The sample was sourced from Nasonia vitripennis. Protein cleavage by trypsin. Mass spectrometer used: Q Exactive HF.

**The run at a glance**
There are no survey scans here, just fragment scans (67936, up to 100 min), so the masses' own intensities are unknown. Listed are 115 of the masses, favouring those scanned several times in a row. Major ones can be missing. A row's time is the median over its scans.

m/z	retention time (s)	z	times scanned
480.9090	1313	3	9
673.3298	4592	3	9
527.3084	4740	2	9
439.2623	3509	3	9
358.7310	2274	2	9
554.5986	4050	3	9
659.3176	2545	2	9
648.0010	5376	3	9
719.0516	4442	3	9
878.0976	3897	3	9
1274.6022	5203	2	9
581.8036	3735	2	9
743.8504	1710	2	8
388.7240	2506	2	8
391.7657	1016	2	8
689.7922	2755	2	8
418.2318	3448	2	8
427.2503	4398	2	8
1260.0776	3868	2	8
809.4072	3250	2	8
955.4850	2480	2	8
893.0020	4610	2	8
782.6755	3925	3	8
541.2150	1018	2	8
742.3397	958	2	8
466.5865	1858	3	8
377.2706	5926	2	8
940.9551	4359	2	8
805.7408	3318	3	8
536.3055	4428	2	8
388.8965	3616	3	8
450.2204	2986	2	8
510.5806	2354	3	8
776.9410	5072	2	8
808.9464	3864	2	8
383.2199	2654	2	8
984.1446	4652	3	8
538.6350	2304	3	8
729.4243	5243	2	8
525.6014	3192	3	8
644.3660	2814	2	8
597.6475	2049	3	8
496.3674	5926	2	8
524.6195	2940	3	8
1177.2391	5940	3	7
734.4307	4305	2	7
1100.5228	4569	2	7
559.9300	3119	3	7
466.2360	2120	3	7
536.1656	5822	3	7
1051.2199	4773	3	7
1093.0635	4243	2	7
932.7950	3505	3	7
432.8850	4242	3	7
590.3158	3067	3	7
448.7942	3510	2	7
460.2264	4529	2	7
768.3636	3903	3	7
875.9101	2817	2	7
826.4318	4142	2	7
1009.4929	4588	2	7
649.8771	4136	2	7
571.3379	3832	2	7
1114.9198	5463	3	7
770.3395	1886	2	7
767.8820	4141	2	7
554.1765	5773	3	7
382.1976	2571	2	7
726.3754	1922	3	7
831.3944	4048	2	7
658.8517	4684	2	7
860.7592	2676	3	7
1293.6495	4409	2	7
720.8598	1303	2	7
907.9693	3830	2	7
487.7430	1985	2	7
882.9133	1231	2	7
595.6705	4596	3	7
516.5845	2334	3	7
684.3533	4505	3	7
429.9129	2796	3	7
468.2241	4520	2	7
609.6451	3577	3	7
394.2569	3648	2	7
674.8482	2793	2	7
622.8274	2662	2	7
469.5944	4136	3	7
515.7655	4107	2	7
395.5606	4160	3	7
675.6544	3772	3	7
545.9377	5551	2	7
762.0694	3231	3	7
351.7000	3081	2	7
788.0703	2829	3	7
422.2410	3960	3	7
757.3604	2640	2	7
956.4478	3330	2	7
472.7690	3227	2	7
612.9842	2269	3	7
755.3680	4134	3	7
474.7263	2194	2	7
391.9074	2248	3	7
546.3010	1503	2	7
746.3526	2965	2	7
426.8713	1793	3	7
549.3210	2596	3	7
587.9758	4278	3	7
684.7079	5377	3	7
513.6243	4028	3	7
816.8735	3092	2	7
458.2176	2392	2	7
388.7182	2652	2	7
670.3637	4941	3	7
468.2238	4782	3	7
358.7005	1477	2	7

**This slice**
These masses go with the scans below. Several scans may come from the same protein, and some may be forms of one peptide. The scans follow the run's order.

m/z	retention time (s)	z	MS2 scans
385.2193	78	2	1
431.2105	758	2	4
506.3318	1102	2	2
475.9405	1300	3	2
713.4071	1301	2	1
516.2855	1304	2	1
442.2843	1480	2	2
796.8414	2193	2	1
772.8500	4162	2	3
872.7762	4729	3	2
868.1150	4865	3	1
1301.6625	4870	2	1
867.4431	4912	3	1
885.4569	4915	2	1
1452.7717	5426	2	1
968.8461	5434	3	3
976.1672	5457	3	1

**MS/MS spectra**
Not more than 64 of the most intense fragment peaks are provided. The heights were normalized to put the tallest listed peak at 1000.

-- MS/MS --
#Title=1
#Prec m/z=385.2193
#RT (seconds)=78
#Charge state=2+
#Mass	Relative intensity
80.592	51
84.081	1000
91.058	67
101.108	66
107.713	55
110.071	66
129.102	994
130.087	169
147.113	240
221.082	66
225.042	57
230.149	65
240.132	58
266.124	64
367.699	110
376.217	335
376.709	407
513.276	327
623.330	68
Fragment matches:
84.08	immonium K-NH3
101.11	a1
110.07	immonium H
129.10	y1-H2O
130.09	y1-NH3
147.11	y1
230.15	y2-H2O
240.13	b2-NH3
266.12	int(QH)
376.22	y4
376.71	p-NH3^2+
513.28	y5
623.33	b6
Proposed peptide: KQHGATK [high, 98%]
From: Citrate synthase (A0A7M7QBU2)

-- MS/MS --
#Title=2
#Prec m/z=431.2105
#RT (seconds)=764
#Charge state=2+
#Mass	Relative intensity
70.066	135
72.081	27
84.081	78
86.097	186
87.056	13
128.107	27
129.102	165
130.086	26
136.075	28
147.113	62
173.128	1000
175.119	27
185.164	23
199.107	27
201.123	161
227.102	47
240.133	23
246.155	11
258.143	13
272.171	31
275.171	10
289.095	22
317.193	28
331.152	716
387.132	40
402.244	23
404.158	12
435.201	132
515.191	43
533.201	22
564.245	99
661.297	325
Fragment matches:
70.07	immonium P
84.08	immonium K-NH3
86.10	immonium L/I
129.10	y1-H2O
130.09	y1-NH3
147.11	y1
173.13	a2
199.11	int(PE-CO)
201.12	b2
227.10	int(PE)
258.14	y2-NH3
275.17	y2
289.10	int(C(cam)Q)
331.15	y5^2+
387.13	int(PEC(cam))
435.20	y3
515.19	int(PEC(cam)Q)
564.25	y4
661.30	y5
Proposed peptide: SIPEC(cam)QK [high, 99%]
From: Citrate synthase (A0A7M7QBU2)

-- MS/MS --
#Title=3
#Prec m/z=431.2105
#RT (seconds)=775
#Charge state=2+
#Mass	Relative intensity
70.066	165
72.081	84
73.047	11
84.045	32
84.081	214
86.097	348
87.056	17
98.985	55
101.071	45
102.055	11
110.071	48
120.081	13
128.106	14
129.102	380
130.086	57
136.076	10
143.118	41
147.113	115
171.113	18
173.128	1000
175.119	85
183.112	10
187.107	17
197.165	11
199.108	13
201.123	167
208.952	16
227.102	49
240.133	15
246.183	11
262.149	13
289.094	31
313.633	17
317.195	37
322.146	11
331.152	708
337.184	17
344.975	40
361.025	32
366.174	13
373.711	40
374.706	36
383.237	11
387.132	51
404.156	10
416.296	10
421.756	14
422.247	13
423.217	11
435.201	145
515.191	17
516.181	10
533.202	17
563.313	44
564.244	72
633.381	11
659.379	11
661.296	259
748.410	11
The same precursor as scan 2 and at about the same time. Recurring here: scan 2's b2, y1, y3, y4, y5 and y5^2+.
Fragment matches:
70.07	immonium P
84.05	immonium E-H2O
84.08	immonium K-NH3
86.10	immonium L/I
101.07	immonium Q
102.06	immonium E
129.10	y1-H2O
130.09	y1-NH3
147.11	y1
173.13	a2
183.11	b2-H2O
199.11	int(PE-CO)
201.12	b2
227.10	int(PE)
289.09	int(C(cam)Q)
322.15	y5-H2O^2+
331.15	y5^2+
387.13	int(PEC(cam))
435.20	y3
515.19	int(PEC(cam)Q)
564.24	y4
661.30	y5
Proposed peptide: SIPEC(cam)QK [fairly high, 90%]
From: Citrate synthase (A0A7M7QBU2)

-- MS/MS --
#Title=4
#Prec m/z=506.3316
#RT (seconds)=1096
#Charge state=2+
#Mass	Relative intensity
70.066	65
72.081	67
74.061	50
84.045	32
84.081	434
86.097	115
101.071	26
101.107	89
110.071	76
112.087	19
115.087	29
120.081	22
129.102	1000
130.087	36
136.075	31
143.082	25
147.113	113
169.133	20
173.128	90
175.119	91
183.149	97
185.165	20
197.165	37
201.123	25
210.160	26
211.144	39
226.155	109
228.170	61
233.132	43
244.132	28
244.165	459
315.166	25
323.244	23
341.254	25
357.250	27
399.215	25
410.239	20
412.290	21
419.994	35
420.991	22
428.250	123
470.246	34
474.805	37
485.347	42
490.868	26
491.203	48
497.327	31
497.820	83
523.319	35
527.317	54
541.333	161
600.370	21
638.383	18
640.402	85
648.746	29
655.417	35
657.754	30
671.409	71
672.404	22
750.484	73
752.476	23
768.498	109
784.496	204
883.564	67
Fragment matches:
70.07	immonium P
72.08	immonium V
84.08	immonium K-NH3
86.10	immonium L/I
101.11	a1
129.10	y1-H2O
130.09	y1-NH3
147.11	y1
210.16	b2-H2O
211.14	b2-NH3
226.16	y2-H2O
228.17	b2
244.17	y2
315.17	int(ADK)
323.24	b3-H2O
341.25	b3
357.25	y3
412.29	b4
428.25	int(LADK)
485.35	y4
497.33	p-H2O^2+
497.82	p-NH3^2+
527.32	b5
600.37	y5
638.38	b6-NH3
655.42	b6
671.41	y6
750.48	b7-H2O
768.50	b7
784.50	y7
883.56	y8
Proposed peptide: KVLADKIPK [high, 99%]
From: Citrate synthase (A0A7M7QBU2)

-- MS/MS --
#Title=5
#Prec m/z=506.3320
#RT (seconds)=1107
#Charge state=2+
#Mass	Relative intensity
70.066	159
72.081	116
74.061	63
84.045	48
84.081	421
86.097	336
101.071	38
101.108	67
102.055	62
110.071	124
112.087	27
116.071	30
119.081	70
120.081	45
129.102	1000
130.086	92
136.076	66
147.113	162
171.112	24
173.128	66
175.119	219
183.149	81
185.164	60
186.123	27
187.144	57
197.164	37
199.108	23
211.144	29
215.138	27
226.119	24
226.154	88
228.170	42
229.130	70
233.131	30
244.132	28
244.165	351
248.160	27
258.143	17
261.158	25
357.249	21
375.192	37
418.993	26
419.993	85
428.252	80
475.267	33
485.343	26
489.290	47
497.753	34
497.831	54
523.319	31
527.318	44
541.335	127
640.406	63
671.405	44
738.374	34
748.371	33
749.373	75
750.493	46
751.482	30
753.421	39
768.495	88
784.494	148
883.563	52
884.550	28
The same precursor as scan 4 and at about the same time. Recurring here: that scan's b7, y1, y2, y3, y4, y6, y7 and y8.
Fragment matches:
70.07	immonium P
72.08	immonium V
84.08	immonium K-NH3
86.10	immonium L/I
101.11	a1
129.10	y1-H2O
130.09	y1-NH3
147.11	y1
211.14	b2-NH3
226.15	y2-H2O
228.17	b2
244.17	y2
357.25	y3
428.25	int(LADK)
485.34	y4
527.32	b5
671.41	y6
750.49	b7-H2O
768.50	b7
784.49	y7
883.56	y8
Proposed peptide: KVLADKIPK [high, 99%]
From: Citrate synthase (A0A7M7QBU2)

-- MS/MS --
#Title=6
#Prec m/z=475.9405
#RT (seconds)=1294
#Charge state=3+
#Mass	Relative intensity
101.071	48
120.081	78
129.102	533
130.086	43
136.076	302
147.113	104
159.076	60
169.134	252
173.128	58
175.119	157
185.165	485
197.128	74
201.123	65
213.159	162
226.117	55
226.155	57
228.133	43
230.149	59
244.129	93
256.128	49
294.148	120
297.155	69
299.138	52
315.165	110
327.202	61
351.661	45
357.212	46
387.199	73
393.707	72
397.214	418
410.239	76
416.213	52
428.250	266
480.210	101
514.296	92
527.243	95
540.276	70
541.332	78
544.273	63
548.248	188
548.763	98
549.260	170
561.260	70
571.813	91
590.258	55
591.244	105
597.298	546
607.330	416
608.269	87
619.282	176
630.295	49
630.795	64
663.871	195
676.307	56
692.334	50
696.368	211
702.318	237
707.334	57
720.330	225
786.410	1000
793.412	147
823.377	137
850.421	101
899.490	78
Fragment matches:
101.07	immonium Q
175.12	y1
185.17	a2
213.16	b2
315.17	int(ADK)
357.21	int(DKI)
393.71	y6^2+
428.25	int(LADK)
514.30	y8^2+
561.26	y4
571.81	y9^2+
607.33	y10^2+
663.87	y11^2+
786.41	y6
899.49	y7
Proposed peptide: VLADKIPKEQER [high, 99%]
From: Citrate synthase (A0A7M7QBU2)
Probable co-eluting peptide: RFEDATVQADM(ox)K/3 at m/z 476.22, with y1 147.11, y2 294.15, y4 480.21, b4 548.25, y5 608.27, b5 619.28, y6 707.33, b6 720.33

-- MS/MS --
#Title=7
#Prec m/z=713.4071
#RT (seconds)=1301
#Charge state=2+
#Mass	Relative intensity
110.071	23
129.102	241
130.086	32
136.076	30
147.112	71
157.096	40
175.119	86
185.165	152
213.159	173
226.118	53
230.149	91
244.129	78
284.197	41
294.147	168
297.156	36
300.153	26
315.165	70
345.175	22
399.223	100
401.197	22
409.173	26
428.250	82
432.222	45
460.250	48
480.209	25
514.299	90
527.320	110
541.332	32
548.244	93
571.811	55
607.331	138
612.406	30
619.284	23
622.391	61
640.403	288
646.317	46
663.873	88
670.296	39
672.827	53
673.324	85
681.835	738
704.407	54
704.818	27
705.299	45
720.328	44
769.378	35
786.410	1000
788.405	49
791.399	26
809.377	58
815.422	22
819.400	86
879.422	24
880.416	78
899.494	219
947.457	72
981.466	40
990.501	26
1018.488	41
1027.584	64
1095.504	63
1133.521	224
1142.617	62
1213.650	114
Same neutral mass as scan 6, in a different charge state and at about the same time. Shared peaks include that scan's b2, y1, y6, y7, y8^2+, y9^2+, y10^2+ and y11^2+.
Fragment matches:
175.12	y1
185.17	a2
213.16	b2
244.13	int(DK)
284.20	b3
300.15	int(LAD)
315.17	int(ADK)
399.22	b4
428.25	int(LADK)
432.22	y3
514.30	y8^2+
527.32	b5
571.81	y9^2+
607.33	y10^2+
612.41	a6
622.39	b6-H2O
640.40	b6
663.87	y11^2+
704.41	p-H2O^2+
769.38	y6-NH3
786.41	y6
899.49	y7
1027.58	y8
1142.62	y9
1213.65	y10
Proposed peptide: VLADKIPKEQER [high, 99%]
From: Citrate synthase (A0A7M7QBU2)
Probable co-eluting peptide: RFEDATVQADM(ox)K/2 at m/z 713.84, with y1 147.11, y2 294.15, y3 409.17, y4 480.21, b4 548.24, b5 619.28, b6 720.33, b7 819.40, y8 879.42, b8 947.46, b9 1018.49, b10 1133.52

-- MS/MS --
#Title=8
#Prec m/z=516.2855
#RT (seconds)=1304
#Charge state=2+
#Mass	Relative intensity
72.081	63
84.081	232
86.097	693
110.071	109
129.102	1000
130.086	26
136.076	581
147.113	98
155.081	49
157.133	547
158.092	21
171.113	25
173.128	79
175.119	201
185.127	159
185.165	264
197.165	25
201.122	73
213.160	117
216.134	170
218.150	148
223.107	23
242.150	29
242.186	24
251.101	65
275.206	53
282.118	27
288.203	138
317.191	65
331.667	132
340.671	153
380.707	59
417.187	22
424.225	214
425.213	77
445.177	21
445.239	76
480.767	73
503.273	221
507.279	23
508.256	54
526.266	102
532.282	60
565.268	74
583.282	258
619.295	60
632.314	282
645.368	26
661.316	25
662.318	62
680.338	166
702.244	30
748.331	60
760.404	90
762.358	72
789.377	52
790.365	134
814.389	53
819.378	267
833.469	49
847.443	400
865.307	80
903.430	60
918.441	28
Fragment matches:
84.08	immonium K-NH3
86.10	immonium L/I
157.13	a2
158.09	y1-NH3
175.12	y1
185.13	b2
317.19	y3
380.71	y6^2+
424.23	y7^2+
480.77	y8^2+
503.27	y4
507.28	p-H2O^2+
632.31	y5
760.40	y6
847.44	y7
Proposed peptide: AISKEWAAR [high, 99%]
From: Citrate synthase (A0A7M7QBU2)

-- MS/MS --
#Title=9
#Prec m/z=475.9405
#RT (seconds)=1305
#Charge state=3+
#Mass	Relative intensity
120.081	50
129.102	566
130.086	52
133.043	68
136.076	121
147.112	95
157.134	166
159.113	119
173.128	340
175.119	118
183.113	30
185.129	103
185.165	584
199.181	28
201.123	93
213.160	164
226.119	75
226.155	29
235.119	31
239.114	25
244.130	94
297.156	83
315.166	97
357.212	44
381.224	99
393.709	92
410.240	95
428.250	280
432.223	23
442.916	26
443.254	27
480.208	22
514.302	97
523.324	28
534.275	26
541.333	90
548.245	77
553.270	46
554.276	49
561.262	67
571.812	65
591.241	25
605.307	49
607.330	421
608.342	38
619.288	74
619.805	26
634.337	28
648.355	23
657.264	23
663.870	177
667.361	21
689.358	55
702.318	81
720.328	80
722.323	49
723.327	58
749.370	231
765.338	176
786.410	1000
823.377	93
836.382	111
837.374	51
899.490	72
Same precursor as scan 6 and at about the same time. The peaks in common include scan 6's y4, y6, y6^2+, y7, y8^2+, y9^2+, y10^2+ and y11^2+.
Fragment matches:
175.12	y1
185.17	a2
213.16	b2
315.17	int(ADK)
357.21	int(DKI)
393.71	y6^2+
428.25	int(LADK)
432.22	y3
442.92	y11^3+
443.25	y11^3+ iso1
514.30	y8^2+
561.26	y4
571.81	y9^2+
607.33	y10^2+
663.87	y11^2+
689.36	y5
786.41	y6
899.49	y7
Proposed peptide: VLADKIPKEQER [high, 99%]
From: Citrate synthase (A0A7M7QBU2)

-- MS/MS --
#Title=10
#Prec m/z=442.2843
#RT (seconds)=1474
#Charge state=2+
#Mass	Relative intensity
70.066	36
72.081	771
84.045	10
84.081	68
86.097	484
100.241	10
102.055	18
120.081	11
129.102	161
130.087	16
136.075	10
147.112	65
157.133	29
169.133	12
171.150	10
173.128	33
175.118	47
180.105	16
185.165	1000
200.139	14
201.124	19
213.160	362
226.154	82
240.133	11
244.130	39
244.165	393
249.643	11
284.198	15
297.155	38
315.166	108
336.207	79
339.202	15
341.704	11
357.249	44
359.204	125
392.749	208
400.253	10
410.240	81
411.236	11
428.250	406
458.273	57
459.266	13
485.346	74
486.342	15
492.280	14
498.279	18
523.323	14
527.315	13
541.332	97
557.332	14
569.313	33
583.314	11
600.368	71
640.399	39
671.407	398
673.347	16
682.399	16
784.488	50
Against scan 4, this peptide measures about 128.09 Da lighter. Recurring here: that scan's y1, y2, y3, y4, y5, y6 and y7. Moved by the same mass: that scan's b3 to 213.16 (b2 here), b4 to 284.20 (b3 here), b6 to 527.32 (b5 here), b7 to 640.40 (b6 here).
Fragment matches:
70.07	immonium P
72.08	immonium V
84.08	immonium K-NH3
86.10	immonium L/I
129.10	y1-H2O
130.09	y1-NH3
147.11	y1
185.17	a2
213.16	b2
226.15	y2-H2O
244.13	int(DK)
244.17	y2
284.20	b3
315.17	int(ADK)
336.21	y6^2+
357.25	y3
392.75	y7^2+
428.25	int(LADK)
485.35	y4
527.32	b5
600.37	y5
640.40	b6
671.41	y6
784.49	y7
Proposed peptide: VLADKIPK [high, 99%]
From: Citrate synthase (A0A7M7QBU2)

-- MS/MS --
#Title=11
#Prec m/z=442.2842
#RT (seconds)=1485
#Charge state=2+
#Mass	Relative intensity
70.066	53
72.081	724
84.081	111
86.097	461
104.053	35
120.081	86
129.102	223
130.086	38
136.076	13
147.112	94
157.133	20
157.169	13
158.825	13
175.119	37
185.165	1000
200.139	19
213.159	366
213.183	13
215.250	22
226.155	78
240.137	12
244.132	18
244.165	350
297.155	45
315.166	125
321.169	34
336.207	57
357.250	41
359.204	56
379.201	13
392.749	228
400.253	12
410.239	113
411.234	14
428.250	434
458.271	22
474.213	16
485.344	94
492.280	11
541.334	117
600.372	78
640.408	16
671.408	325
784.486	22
The same precursor as scan 10 and at about the same time. Shared peaks include that scan's y2, y3, y4, y5, y6, y6^2+, y7 and y7^2+.
Fragment matches:
70.07	immonium P
72.08	immonium V
84.08	immonium K-NH3
86.10	immonium L/I
129.10	y1-H2O
130.09	y1-NH3
147.11	y1
185.17	a2
213.16	b2
226.16	y2-H2O
244.17	y2
315.17	int(ADK)
336.21	y6^2+
357.25	y3
392.75	y7^2+
428.25	int(LADK)
485.34	y4
600.37	y5
640.41	b6
671.41	y6
784.49	y7
Proposed peptide: VLADKIPK [high, 99%]
From: Citrate synthase (A0A7M7QBU2)

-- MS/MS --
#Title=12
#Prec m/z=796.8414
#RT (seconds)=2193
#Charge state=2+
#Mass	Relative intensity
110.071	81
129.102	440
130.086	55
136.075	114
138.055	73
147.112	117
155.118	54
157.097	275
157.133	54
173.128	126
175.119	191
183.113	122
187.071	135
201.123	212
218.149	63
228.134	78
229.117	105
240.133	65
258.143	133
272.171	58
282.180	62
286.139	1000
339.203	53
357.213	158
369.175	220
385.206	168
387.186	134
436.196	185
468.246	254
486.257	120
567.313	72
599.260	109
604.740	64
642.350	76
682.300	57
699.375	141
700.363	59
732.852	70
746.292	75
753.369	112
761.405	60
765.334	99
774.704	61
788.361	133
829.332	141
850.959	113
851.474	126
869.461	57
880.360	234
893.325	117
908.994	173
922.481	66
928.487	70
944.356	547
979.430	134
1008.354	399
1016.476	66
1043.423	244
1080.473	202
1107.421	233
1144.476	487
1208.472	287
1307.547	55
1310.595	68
Fragment matches:
129.10	a2
136.08	immonium Y
157.10	b2
173.13	int(VT-CO)
175.12	y1
183.11	int(VT-H2O)
187.07	int(GE)
201.12	int(VT)
229.12	int(EV)
258.14	a3
286.14	b3
357.21	a4
385.21	b4
387.19	int(GEVT)
436.20	y4
468.25	b5-H2O
486.26	b5
567.31	b6-H2O
599.26	y5
604.74	y10^2+
829.33	y7-CH4SO
893.33	y7
944.36	y8-CH4SO
1008.35	y8
1043.42	y9-CH4SO
1107.42	y9
1144.48	y10-CH4SO
1208.47	y10
1307.55	y11
Proposed peptide: VGEVTVDMM(diox)YGGM(ox)R [low, 50%] or VGEVTVDM(diox)MYGGM(ox)R [low, 40%]
From: Citrate synthase (A0A7M7QBU2)

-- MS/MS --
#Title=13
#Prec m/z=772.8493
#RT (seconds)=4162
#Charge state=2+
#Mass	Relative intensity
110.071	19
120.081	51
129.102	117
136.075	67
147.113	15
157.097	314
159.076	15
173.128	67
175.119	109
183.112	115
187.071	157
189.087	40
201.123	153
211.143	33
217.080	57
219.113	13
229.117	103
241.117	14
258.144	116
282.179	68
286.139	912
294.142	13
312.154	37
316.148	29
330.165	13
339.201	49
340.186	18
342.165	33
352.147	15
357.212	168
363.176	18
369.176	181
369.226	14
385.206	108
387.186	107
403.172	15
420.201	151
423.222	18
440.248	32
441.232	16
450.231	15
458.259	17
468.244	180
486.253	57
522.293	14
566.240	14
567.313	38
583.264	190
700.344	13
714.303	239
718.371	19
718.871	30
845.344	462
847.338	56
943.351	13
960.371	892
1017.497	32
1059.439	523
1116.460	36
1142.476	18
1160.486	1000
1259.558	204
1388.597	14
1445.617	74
Fragment matches:
129.10	a2
136.08	immonium Y
157.10	b2
159.08	int(GE-CO)
173.13	int(VT-CO)
175.12	y1
183.11	int(VT-H2O)
187.07	int(GE)
201.12	int(VT)
229.12	int(EV)
258.14	a3
286.14	b3
312.15	int(EVT-H2O)
316.15	int(TVD)
330.17	int(EVT)
357.21	a4
363.18	y3
385.21	b4
387.19	int(GEVT)
403.17	y4-NH3
420.20	y4
458.26	a5
468.24	b5-H2O
486.25	b5
566.24	y5-NH3
567.31	b6-H2O
583.26	y5
700.34	b7
714.30	y6
845.34	y7
943.35	y8-NH3
960.37	y8
1059.44	y9
1142.48	y10-H2O
1160.49	y10
1259.56	y11
1388.60	y12
1445.62	y13
Proposed peptide: VGEVTVDMMYGGMR [high, 99%]
From: Citrate synthase (A0A7M7QBU2)

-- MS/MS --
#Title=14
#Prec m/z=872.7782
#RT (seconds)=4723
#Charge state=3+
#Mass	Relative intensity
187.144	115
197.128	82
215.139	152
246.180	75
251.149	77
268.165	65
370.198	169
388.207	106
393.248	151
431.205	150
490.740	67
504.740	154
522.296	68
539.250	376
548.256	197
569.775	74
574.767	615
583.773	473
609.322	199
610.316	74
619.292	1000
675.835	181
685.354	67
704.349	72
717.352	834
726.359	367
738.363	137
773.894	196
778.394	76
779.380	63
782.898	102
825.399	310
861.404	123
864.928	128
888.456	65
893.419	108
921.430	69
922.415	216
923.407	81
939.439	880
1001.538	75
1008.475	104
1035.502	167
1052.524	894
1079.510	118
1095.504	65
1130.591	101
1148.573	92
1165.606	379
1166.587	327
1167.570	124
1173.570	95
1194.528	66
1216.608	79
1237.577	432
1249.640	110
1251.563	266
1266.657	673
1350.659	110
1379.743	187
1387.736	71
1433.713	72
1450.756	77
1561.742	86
Fragment matches:
187.14	int(IT-CO)
197.13	y3^2+
215.14	int(IT)
246.18	y2
251.15	b2
370.20	b3-H2O
388.21	b3
393.25	y3
431.21	b7^2+
504.74	b8^2+
522.30	y4
539.25	b9-H2O^2+
548.26	b9^2+
574.77	b10-H2O^2+
583.77	b10^2+
609.32	y5
619.29	b11^2+
675.84	b12^2+
717.35	b13-H2O^2+
726.36	b13^2+
738.36	y6
773.89	b14-H2O^2+
782.90	b14^2+
825.40	y7
861.40	b7
921.43	y8-H2O
922.42	y8-NH3
939.44	y8
1008.48	b8
1035.50	y9-NH3
1052.52	y9
1095.50	b9
1148.57	y10-NH3
1165.61	y10
1237.58	b11
1249.64	y11-NH3
1266.66	y11
1350.66	b12
1379.74	y12
1433.71	b13-H2O
Proposed peptide: HIHPM(ox)TQFSAAITLLNSESEFVK [high, 99%]
From: Citrate synthase (A0A7M7QBU2)

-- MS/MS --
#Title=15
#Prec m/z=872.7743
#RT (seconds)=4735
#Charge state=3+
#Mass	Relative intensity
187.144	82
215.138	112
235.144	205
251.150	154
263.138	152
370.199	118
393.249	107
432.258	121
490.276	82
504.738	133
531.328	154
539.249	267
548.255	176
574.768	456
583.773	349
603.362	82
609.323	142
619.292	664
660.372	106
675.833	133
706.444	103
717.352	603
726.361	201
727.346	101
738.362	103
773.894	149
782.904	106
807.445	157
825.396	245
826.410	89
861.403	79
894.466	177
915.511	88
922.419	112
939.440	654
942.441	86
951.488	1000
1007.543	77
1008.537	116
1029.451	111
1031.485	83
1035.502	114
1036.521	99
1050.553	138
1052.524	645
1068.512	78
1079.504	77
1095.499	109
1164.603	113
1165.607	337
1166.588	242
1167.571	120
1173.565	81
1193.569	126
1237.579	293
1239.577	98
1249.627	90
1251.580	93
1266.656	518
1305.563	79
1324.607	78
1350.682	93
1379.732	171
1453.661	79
Same precursor as scan 14 and at about the same time. The peaks in common include that scan's y5, y6, y7, y8, y9, y10, y11 and y12.
Fragment matches:
187.14	int(IT-CO)
215.14	int(IT)
251.15	b2
370.20	b3-H2O
393.25	y3
504.74	b8^2+
539.25	b9-H2O^2+
548.26	b9^2+
574.77	b10-H2O^2+
583.77	b10^2+
609.32	y5
619.29	b11^2+
675.83	b12^2+
717.35	b13-H2O^2+
726.36	b13^2+
738.36	y6
773.89	b14-H2O^2+
782.90	b14^2+
825.40	y7
861.40	b7
922.42	y8-NH3
939.44	y8
1035.50	y9-NH3
1052.52	y9
1095.50	b9
1165.61	y10
1237.58	b11
1249.63	y11-NH3
1266.66	y11
1379.73	y12
Proposed peptide: HIHPM(ox)TQFSAAITLLNSESEFVK [high, 99%]
From: Citrate synthase (A0A7M7QBU2)

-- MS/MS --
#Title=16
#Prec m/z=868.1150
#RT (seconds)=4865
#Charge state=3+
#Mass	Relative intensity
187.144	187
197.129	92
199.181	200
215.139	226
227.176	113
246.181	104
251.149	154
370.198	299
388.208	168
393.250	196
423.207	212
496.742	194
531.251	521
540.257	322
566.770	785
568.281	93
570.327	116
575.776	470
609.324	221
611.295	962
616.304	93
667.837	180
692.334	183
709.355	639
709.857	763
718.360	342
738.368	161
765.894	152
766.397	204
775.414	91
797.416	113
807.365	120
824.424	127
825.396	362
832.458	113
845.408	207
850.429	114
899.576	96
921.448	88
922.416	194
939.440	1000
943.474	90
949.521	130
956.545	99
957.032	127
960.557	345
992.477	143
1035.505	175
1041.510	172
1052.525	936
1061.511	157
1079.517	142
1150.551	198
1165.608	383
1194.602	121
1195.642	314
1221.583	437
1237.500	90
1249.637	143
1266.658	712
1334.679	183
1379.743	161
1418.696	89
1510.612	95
Fragment matches:
187.14	int(IT-CO)
197.13	y3^2+
199.18	int(LL-CO)
215.14	int(IT)
227.18	int(LL)
246.18	y2
251.15	b2
370.20	b3-H2O
388.21	b3
393.25	y3
423.21	b7^2+
496.74	b8^2+
531.25	b9-H2O^2+
540.26	b9^2+
566.77	b10-H2O^2+
575.78	b10^2+
609.32	y5
611.30	b11^2+
616.30	b5
667.84	b12^2+
709.36	b13-H2O^2+
709.86	b13-H2O^2+ iso1
718.36	b13^2+
738.37	y6
765.89	b14-H2O^2+
766.40	b14-NH3^2+
825.40	y7
845.41	b7
922.42	y8-NH3
939.44	y8
992.48	b8
1035.51	y9-NH3
1052.53	y9
1079.52	b9
1150.55	b10
1165.61	y10
1221.58	b11
1249.64	y11-NH3
1266.66	y11
1379.74	y12
1418.70	b13-NH3
Proposed peptide: HIHPMTQFSAAITLLNSESEFVK via the M+2 peak [high, 99%]
From: Citrate synthase (A0A7M7QBU2)

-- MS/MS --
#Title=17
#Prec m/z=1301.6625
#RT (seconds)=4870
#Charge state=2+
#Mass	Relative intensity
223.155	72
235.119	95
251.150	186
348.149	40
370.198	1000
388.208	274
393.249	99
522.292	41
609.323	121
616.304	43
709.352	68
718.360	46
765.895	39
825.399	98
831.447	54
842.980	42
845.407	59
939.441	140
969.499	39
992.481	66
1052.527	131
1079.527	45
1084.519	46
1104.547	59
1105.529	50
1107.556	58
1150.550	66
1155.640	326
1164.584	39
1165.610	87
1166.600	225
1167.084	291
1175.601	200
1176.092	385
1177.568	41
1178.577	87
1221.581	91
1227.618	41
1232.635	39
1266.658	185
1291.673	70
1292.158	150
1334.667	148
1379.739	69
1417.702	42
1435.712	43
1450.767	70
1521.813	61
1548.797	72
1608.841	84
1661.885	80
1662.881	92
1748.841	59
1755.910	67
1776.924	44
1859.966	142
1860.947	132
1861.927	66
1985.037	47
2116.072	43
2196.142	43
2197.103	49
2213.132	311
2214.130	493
Fragment matches:
223.16	a2
235.12	int(HP)
251.15	b2
370.20	b3-H2O
388.21	b3
393.25	y3
522.29	y4
609.32	y5
616.30	b5
709.35	b13-H2O^2+
718.36	b13^2+
765.90	b14-H2O^2+
825.40	y7
831.45	b15^2+
845.41	b7
939.44	y8
992.48	b8
1052.53	y9
1104.55	b20^2+
1150.55	b10
1165.61	y10
1166.60	y21-H2O^2+
1167.08	y21-NH3^2+
1175.60	y21^2+
1221.58	b11
1227.62	b22^2+
1266.66	y11
1291.67	p-H2O^2+
1292.16	p-NH3^2+
1334.67	b12
1379.74	y12
1417.70	b13-H2O
1435.71	b13
1450.77	y13
1521.81	y14
1548.80	b14
1608.84	y15
1661.89	b15
1662.88	b15 iso1
1755.91	y16
1985.04	y18
2116.07	y19
2213.13	y20
2214.13	y20 iso1
Proposed peptide: HIHPMTQFSAAITLLNSESEFVK via the M+2 peak [high, 99%]
From: Citrate synthase (A0A7M7QBU2)

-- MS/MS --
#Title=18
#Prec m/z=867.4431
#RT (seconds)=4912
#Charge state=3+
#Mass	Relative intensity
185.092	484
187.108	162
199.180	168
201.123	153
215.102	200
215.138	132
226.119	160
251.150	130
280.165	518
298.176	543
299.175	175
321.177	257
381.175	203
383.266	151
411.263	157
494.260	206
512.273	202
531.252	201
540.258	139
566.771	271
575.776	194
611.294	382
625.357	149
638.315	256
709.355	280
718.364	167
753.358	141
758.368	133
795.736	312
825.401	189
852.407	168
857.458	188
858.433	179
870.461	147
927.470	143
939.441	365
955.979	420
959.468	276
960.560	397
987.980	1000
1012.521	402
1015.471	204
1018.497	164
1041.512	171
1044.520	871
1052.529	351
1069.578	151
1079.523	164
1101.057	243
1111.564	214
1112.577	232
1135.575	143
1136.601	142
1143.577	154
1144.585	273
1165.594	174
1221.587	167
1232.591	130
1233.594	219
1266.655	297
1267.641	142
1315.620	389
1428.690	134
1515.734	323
Relative to scan 15, this peptide measures about 15.99 Da lighter. The peaks in common include scan 15's b2, y7, y8, y9, y10 and y11. Moved by the same mass, divided by the ion's charge: scan 15's b9 to 1079.52, b9^2+ to 540.26, b10^2+ to 575.78, b11 to 1221.59, b11^2+ to 611.29.
Fragment matches:
251.15	b2
531.25	b9-H2O^2+
540.26	b9^2+
566.77	b10-H2O^2+
575.78	b10^2+
611.29	b11^2+
709.36	b13-H2O^2+
718.36	b13^2+
825.40	y7
939.44	y8
987.98	b18-NH3^2+
1052.53	y9
1079.52	b9
1165.59	y10
1221.59	b11
1266.66	y11
Proposed peptide: HIHPMTQFSAAITLLNSESEFVK [fairly high, 90%]
From: Citrate synthase (A0A7M7QBU2)
Probable co-eluting peptide: VDPSIIGGM(ox)VVSIGDKYVDMSVSSK/3 at m/z 867.11, with b2 215.10, y3 321.18, b5 512.27, b6 625.36, y6 638.32, y8 852.41, y9 1015.47, y10 1143.58, y12 1315.62, y14 1515.73

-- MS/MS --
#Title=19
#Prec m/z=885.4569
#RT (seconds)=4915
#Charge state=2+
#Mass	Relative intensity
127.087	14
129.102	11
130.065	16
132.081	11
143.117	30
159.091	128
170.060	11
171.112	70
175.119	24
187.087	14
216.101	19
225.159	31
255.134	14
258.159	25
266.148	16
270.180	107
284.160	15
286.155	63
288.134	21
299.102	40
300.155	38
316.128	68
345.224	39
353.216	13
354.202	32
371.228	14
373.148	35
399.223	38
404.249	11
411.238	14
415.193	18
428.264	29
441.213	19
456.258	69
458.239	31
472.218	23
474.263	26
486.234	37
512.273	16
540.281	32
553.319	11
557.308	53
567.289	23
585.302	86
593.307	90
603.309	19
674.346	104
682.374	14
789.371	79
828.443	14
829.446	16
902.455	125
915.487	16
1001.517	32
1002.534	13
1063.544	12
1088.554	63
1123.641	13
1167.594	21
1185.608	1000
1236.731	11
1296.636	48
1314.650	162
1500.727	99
Fragment matches:
143.12	a2
159.09	immonium W
171.11	b2
175.12	y1
258.16	int(VW-CO)
266.15	int(PSV-H2O)
270.18	b3
284.16	int(PSV)
286.16	int(VW)
288.13	int(WE-CO)
300.16	int(LDA)
316.13	int(WE)
345.22	y3
399.22	int(VLDA)
415.19	int(VWE)
428.26	a4
456.26	b4
474.26	y4
512.27	int(PSVLD)
557.31	a5
567.29	b5-H2O
585.30	b5
593.31	y11^2+
603.31	y5
674.35	y6
789.37	y7
902.46	y8
1001.52	y9
1088.55	y10
1167.59	b11
1185.61	y11
1296.64	b12
1314.65	y12
1500.73	y13
Proposed peptide: GLVWEPSVLDAEEGIR [high, 99%]
From: Citrate synthase (A0A7M7QBU2)

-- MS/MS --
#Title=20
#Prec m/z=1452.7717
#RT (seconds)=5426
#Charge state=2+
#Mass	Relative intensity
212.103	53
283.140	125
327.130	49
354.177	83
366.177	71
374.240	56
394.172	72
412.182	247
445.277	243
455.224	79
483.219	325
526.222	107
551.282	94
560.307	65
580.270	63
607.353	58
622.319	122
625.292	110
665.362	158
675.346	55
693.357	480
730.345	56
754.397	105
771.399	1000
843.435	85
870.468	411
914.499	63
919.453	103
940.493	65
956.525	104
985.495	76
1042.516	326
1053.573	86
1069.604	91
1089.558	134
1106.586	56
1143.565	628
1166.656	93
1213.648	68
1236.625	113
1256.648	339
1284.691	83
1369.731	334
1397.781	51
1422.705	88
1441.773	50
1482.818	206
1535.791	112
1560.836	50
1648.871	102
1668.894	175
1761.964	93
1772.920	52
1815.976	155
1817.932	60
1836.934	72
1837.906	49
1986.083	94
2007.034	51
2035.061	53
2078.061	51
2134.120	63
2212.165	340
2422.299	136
Fragment matches:
212.10	int(PN)
283.14	b4
327.13	int(PND)
354.18	b5
374.24	y3
412.18	int(PGGAE)
445.28	y4
455.22	a6
483.22	b6
526.22	int(PNDAQ)
560.31	y5
580.27	b7
625.29	int(PNDAQV)
665.36	a8
675.35	b8-H2O
693.36	b8
771.40	y7
870.47	y8
919.45	b10
985.50	y9
1042.52	y10
1089.56	b12
1106.59	y20^2+
1143.57	y11
1236.63	b13
1256.65	y12
1369.73	y13
1422.71	b14
1482.82	y14
1535.79	b15
1648.87	b16
1668.89	y15
1761.96	b17
1815.98	y16
1986.08	y18
2035.06	b20
2134.12	b21
2212.17	y20
2422.30	y22
Proposed peptide: APGGAEPLPEGLFWLLITGDVPNDAQVK [fairly high, 90%]
From: Citrate synthase (A0A7M7QBU2)

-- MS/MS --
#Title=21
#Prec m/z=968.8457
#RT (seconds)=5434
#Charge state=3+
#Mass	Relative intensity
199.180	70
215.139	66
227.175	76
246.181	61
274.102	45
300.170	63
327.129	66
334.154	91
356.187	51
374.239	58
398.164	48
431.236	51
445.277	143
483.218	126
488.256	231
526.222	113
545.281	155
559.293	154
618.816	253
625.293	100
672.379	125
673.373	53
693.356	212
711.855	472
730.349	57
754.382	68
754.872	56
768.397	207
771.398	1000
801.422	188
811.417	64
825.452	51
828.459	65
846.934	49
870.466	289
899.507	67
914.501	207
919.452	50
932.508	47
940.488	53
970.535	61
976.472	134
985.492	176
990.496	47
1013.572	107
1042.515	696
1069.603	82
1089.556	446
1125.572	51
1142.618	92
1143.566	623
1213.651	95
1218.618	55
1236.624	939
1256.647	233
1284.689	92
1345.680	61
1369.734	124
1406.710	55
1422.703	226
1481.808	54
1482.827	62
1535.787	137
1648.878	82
The same neutral mass as scan 20, in a different charge state and at about the same time. The peaks in common include that scan's y7, y8, y9, y10, y11, y12, y13 and y14.
Fragment matches:
199.18	int(LL-CO)
215.14	int(IT)
227.18	int(LL)
246.18	y2
274.10	int(TGD)
300.17	int(WL)
327.13	int(PND)
334.15	int(FW)
374.24	y3
398.16	int(PNDA)
445.28	y4
483.22	b6
526.22	int(PNDAQ)
625.29	int(PNDAQV)
693.36	b8
771.40	y7
870.47	y8
919.45	b10
976.47	b11
985.49	y9
1042.52	y10
1089.56	b12
1143.57	y11
1218.62	b13-H2O
1236.62	b13
1256.65	y12
1369.73	y13
1422.70	b14
1482.83	y14
1535.79	b15
1648.88	b16
Proposed peptide: APGGAEPLPEGLFWLLITGDVPNDAQVK [fairly high, 95%]
From: Citrate synthase (A0A7M7QBU2)

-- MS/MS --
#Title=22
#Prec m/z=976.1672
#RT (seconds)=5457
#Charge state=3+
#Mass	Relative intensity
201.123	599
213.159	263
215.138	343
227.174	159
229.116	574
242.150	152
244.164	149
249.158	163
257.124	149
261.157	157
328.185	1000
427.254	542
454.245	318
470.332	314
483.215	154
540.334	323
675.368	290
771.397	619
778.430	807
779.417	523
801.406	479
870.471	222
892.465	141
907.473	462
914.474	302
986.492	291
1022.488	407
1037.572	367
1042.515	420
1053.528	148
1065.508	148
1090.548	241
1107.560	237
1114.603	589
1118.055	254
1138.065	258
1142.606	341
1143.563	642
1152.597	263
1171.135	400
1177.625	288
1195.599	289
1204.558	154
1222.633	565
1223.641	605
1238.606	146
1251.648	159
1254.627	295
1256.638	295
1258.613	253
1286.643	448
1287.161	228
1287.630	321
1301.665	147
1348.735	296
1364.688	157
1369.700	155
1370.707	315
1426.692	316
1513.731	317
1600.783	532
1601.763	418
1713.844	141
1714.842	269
Fragment matches:
483.22	b6
771.40	y7
870.47	y8
1042.52	y10
1143.56	y11
1222.63	y22^2+
1256.64	y12
1258.61	b13
1287.16	y23^2+
1370.71	y26-H2O^2+
1426.69	b14-H2O
Proposed peptide: APGGAEPLPEGLFWLLITGDVPNDAQVK, carrying a sodium ion in place of a proton (+21.982 Da) at an undetermined site [low, 40%]
From: Citrate synthase (A0A7M7QBU2), if the peptide is right

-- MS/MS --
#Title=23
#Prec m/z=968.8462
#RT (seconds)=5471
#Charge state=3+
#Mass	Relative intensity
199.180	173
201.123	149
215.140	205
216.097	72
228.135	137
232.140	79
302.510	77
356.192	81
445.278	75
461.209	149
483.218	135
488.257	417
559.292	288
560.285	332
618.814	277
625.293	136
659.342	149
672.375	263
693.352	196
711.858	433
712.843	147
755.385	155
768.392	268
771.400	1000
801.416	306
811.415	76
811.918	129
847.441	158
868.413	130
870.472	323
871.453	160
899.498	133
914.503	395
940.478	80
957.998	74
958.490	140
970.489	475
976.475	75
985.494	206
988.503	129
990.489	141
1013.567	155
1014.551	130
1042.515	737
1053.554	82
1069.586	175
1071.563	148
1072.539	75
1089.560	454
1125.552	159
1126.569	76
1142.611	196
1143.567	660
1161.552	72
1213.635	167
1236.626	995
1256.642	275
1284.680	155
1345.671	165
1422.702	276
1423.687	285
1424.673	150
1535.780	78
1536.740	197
The same precursor as scan 21. Recurring here: that scan's b15, y4, y7, y8, y9, y10, y11 and y12.
Fragment matches:
215.14	int(IT)
228.14	int(QV)
445.28	y4
483.22	b6
625.29	int(PNDAQV)
693.35	b8
771.40	y7
870.47	y8
976.48	b11
985.49	y9
1042.52	y10
1071.56	b12-H2O
1089.56	b12
1125.55	y11-H2O
1143.57	y11
1236.63	b13
1256.64	y12
1422.70	b14
1535.78	b15
Proposed peptide: APGGAEPLPEGLFWLLITGDVPNDAQVK [high, 98%]
From: Citrate synthase (A0A7M7QBU2)

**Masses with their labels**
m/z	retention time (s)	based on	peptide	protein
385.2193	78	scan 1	KQHGATK	Citrate synthase (A0A7M7QBU2)
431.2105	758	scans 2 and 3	SIPEC(cam)QK	Citrate synthase (A0A7M7QBU2)
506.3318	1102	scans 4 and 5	KVLADKIPK	Citrate synthase (A0A7M7QBU2)
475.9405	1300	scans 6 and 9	VLADKIPKEQER	Citrate synthase (A0A7M7QBU2)
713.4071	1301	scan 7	VLADKIPKEQER	Citrate synthase (A0A7M7QBU2)
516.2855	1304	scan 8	AISKEWAAR	Citrate synthase (A0A7M7QBU2)
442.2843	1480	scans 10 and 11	VLADKIPK	Citrate synthase (A0A7M7QBU2)
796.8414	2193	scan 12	VGEVTVDMM(diox)YGGM(ox)R (site uncertain)	Citrate synthase (A0A7M7QBU2)
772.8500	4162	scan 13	VGEVTVDMMYGGMR	Citrate synthase (A0A7M7QBU2)
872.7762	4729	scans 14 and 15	HIHPM(ox)TQFSAAITLLNSESEFVK	Citrate synthase (A0A7M7QBU2)
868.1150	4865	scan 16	HIHPMTQFSAAITLLNSESEFVK via the M+2 peak	Citrate synthase (A0A7M7QBU2)
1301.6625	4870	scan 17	HIHPMTQFSAAITLLNSESEFVK via the M+2 peak	Citrate synthase (A0A7M7QBU2)
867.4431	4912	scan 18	HIHPMTQFSAAITLLNSESEFVK	Citrate synthase (A0A7M7QBU2)
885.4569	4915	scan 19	GLVWEPSVLDAEEGIR	Citrate synthase (A0A7M7QBU2)
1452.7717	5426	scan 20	APGGAEPLPEGLFWLLITGDVPNDAQVK	Citrate synthase (A0A7M7QBU2)
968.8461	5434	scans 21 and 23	APGGAEPLPEGLFWLLITGDVPNDAQVK	Citrate synthase (A0A7M7QBU2)
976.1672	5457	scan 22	APGGAEPLPEGLFWLLITGDVPNDAQVK and a sodium ion in place of a proton (+21.982 Da), position not fixed by the fragments (only a guess)	Citrate synthase (A0A7M7QBU2), if the peptide is right

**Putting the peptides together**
- Scans 1, 2, 3, 4, 5, 6, 7, 8, 9, 10, 11, 12, 13, 14, 15, 16, 17, 18, 19, 20, 21 and 23: 10 peptides of Citrate synthase (A0A7M7QBU2). These scans cover residues 34-46, 52-72, 76-91, 96-102, 107-143 and 160-182 of its 463 residues. Scan 22 may belong here too.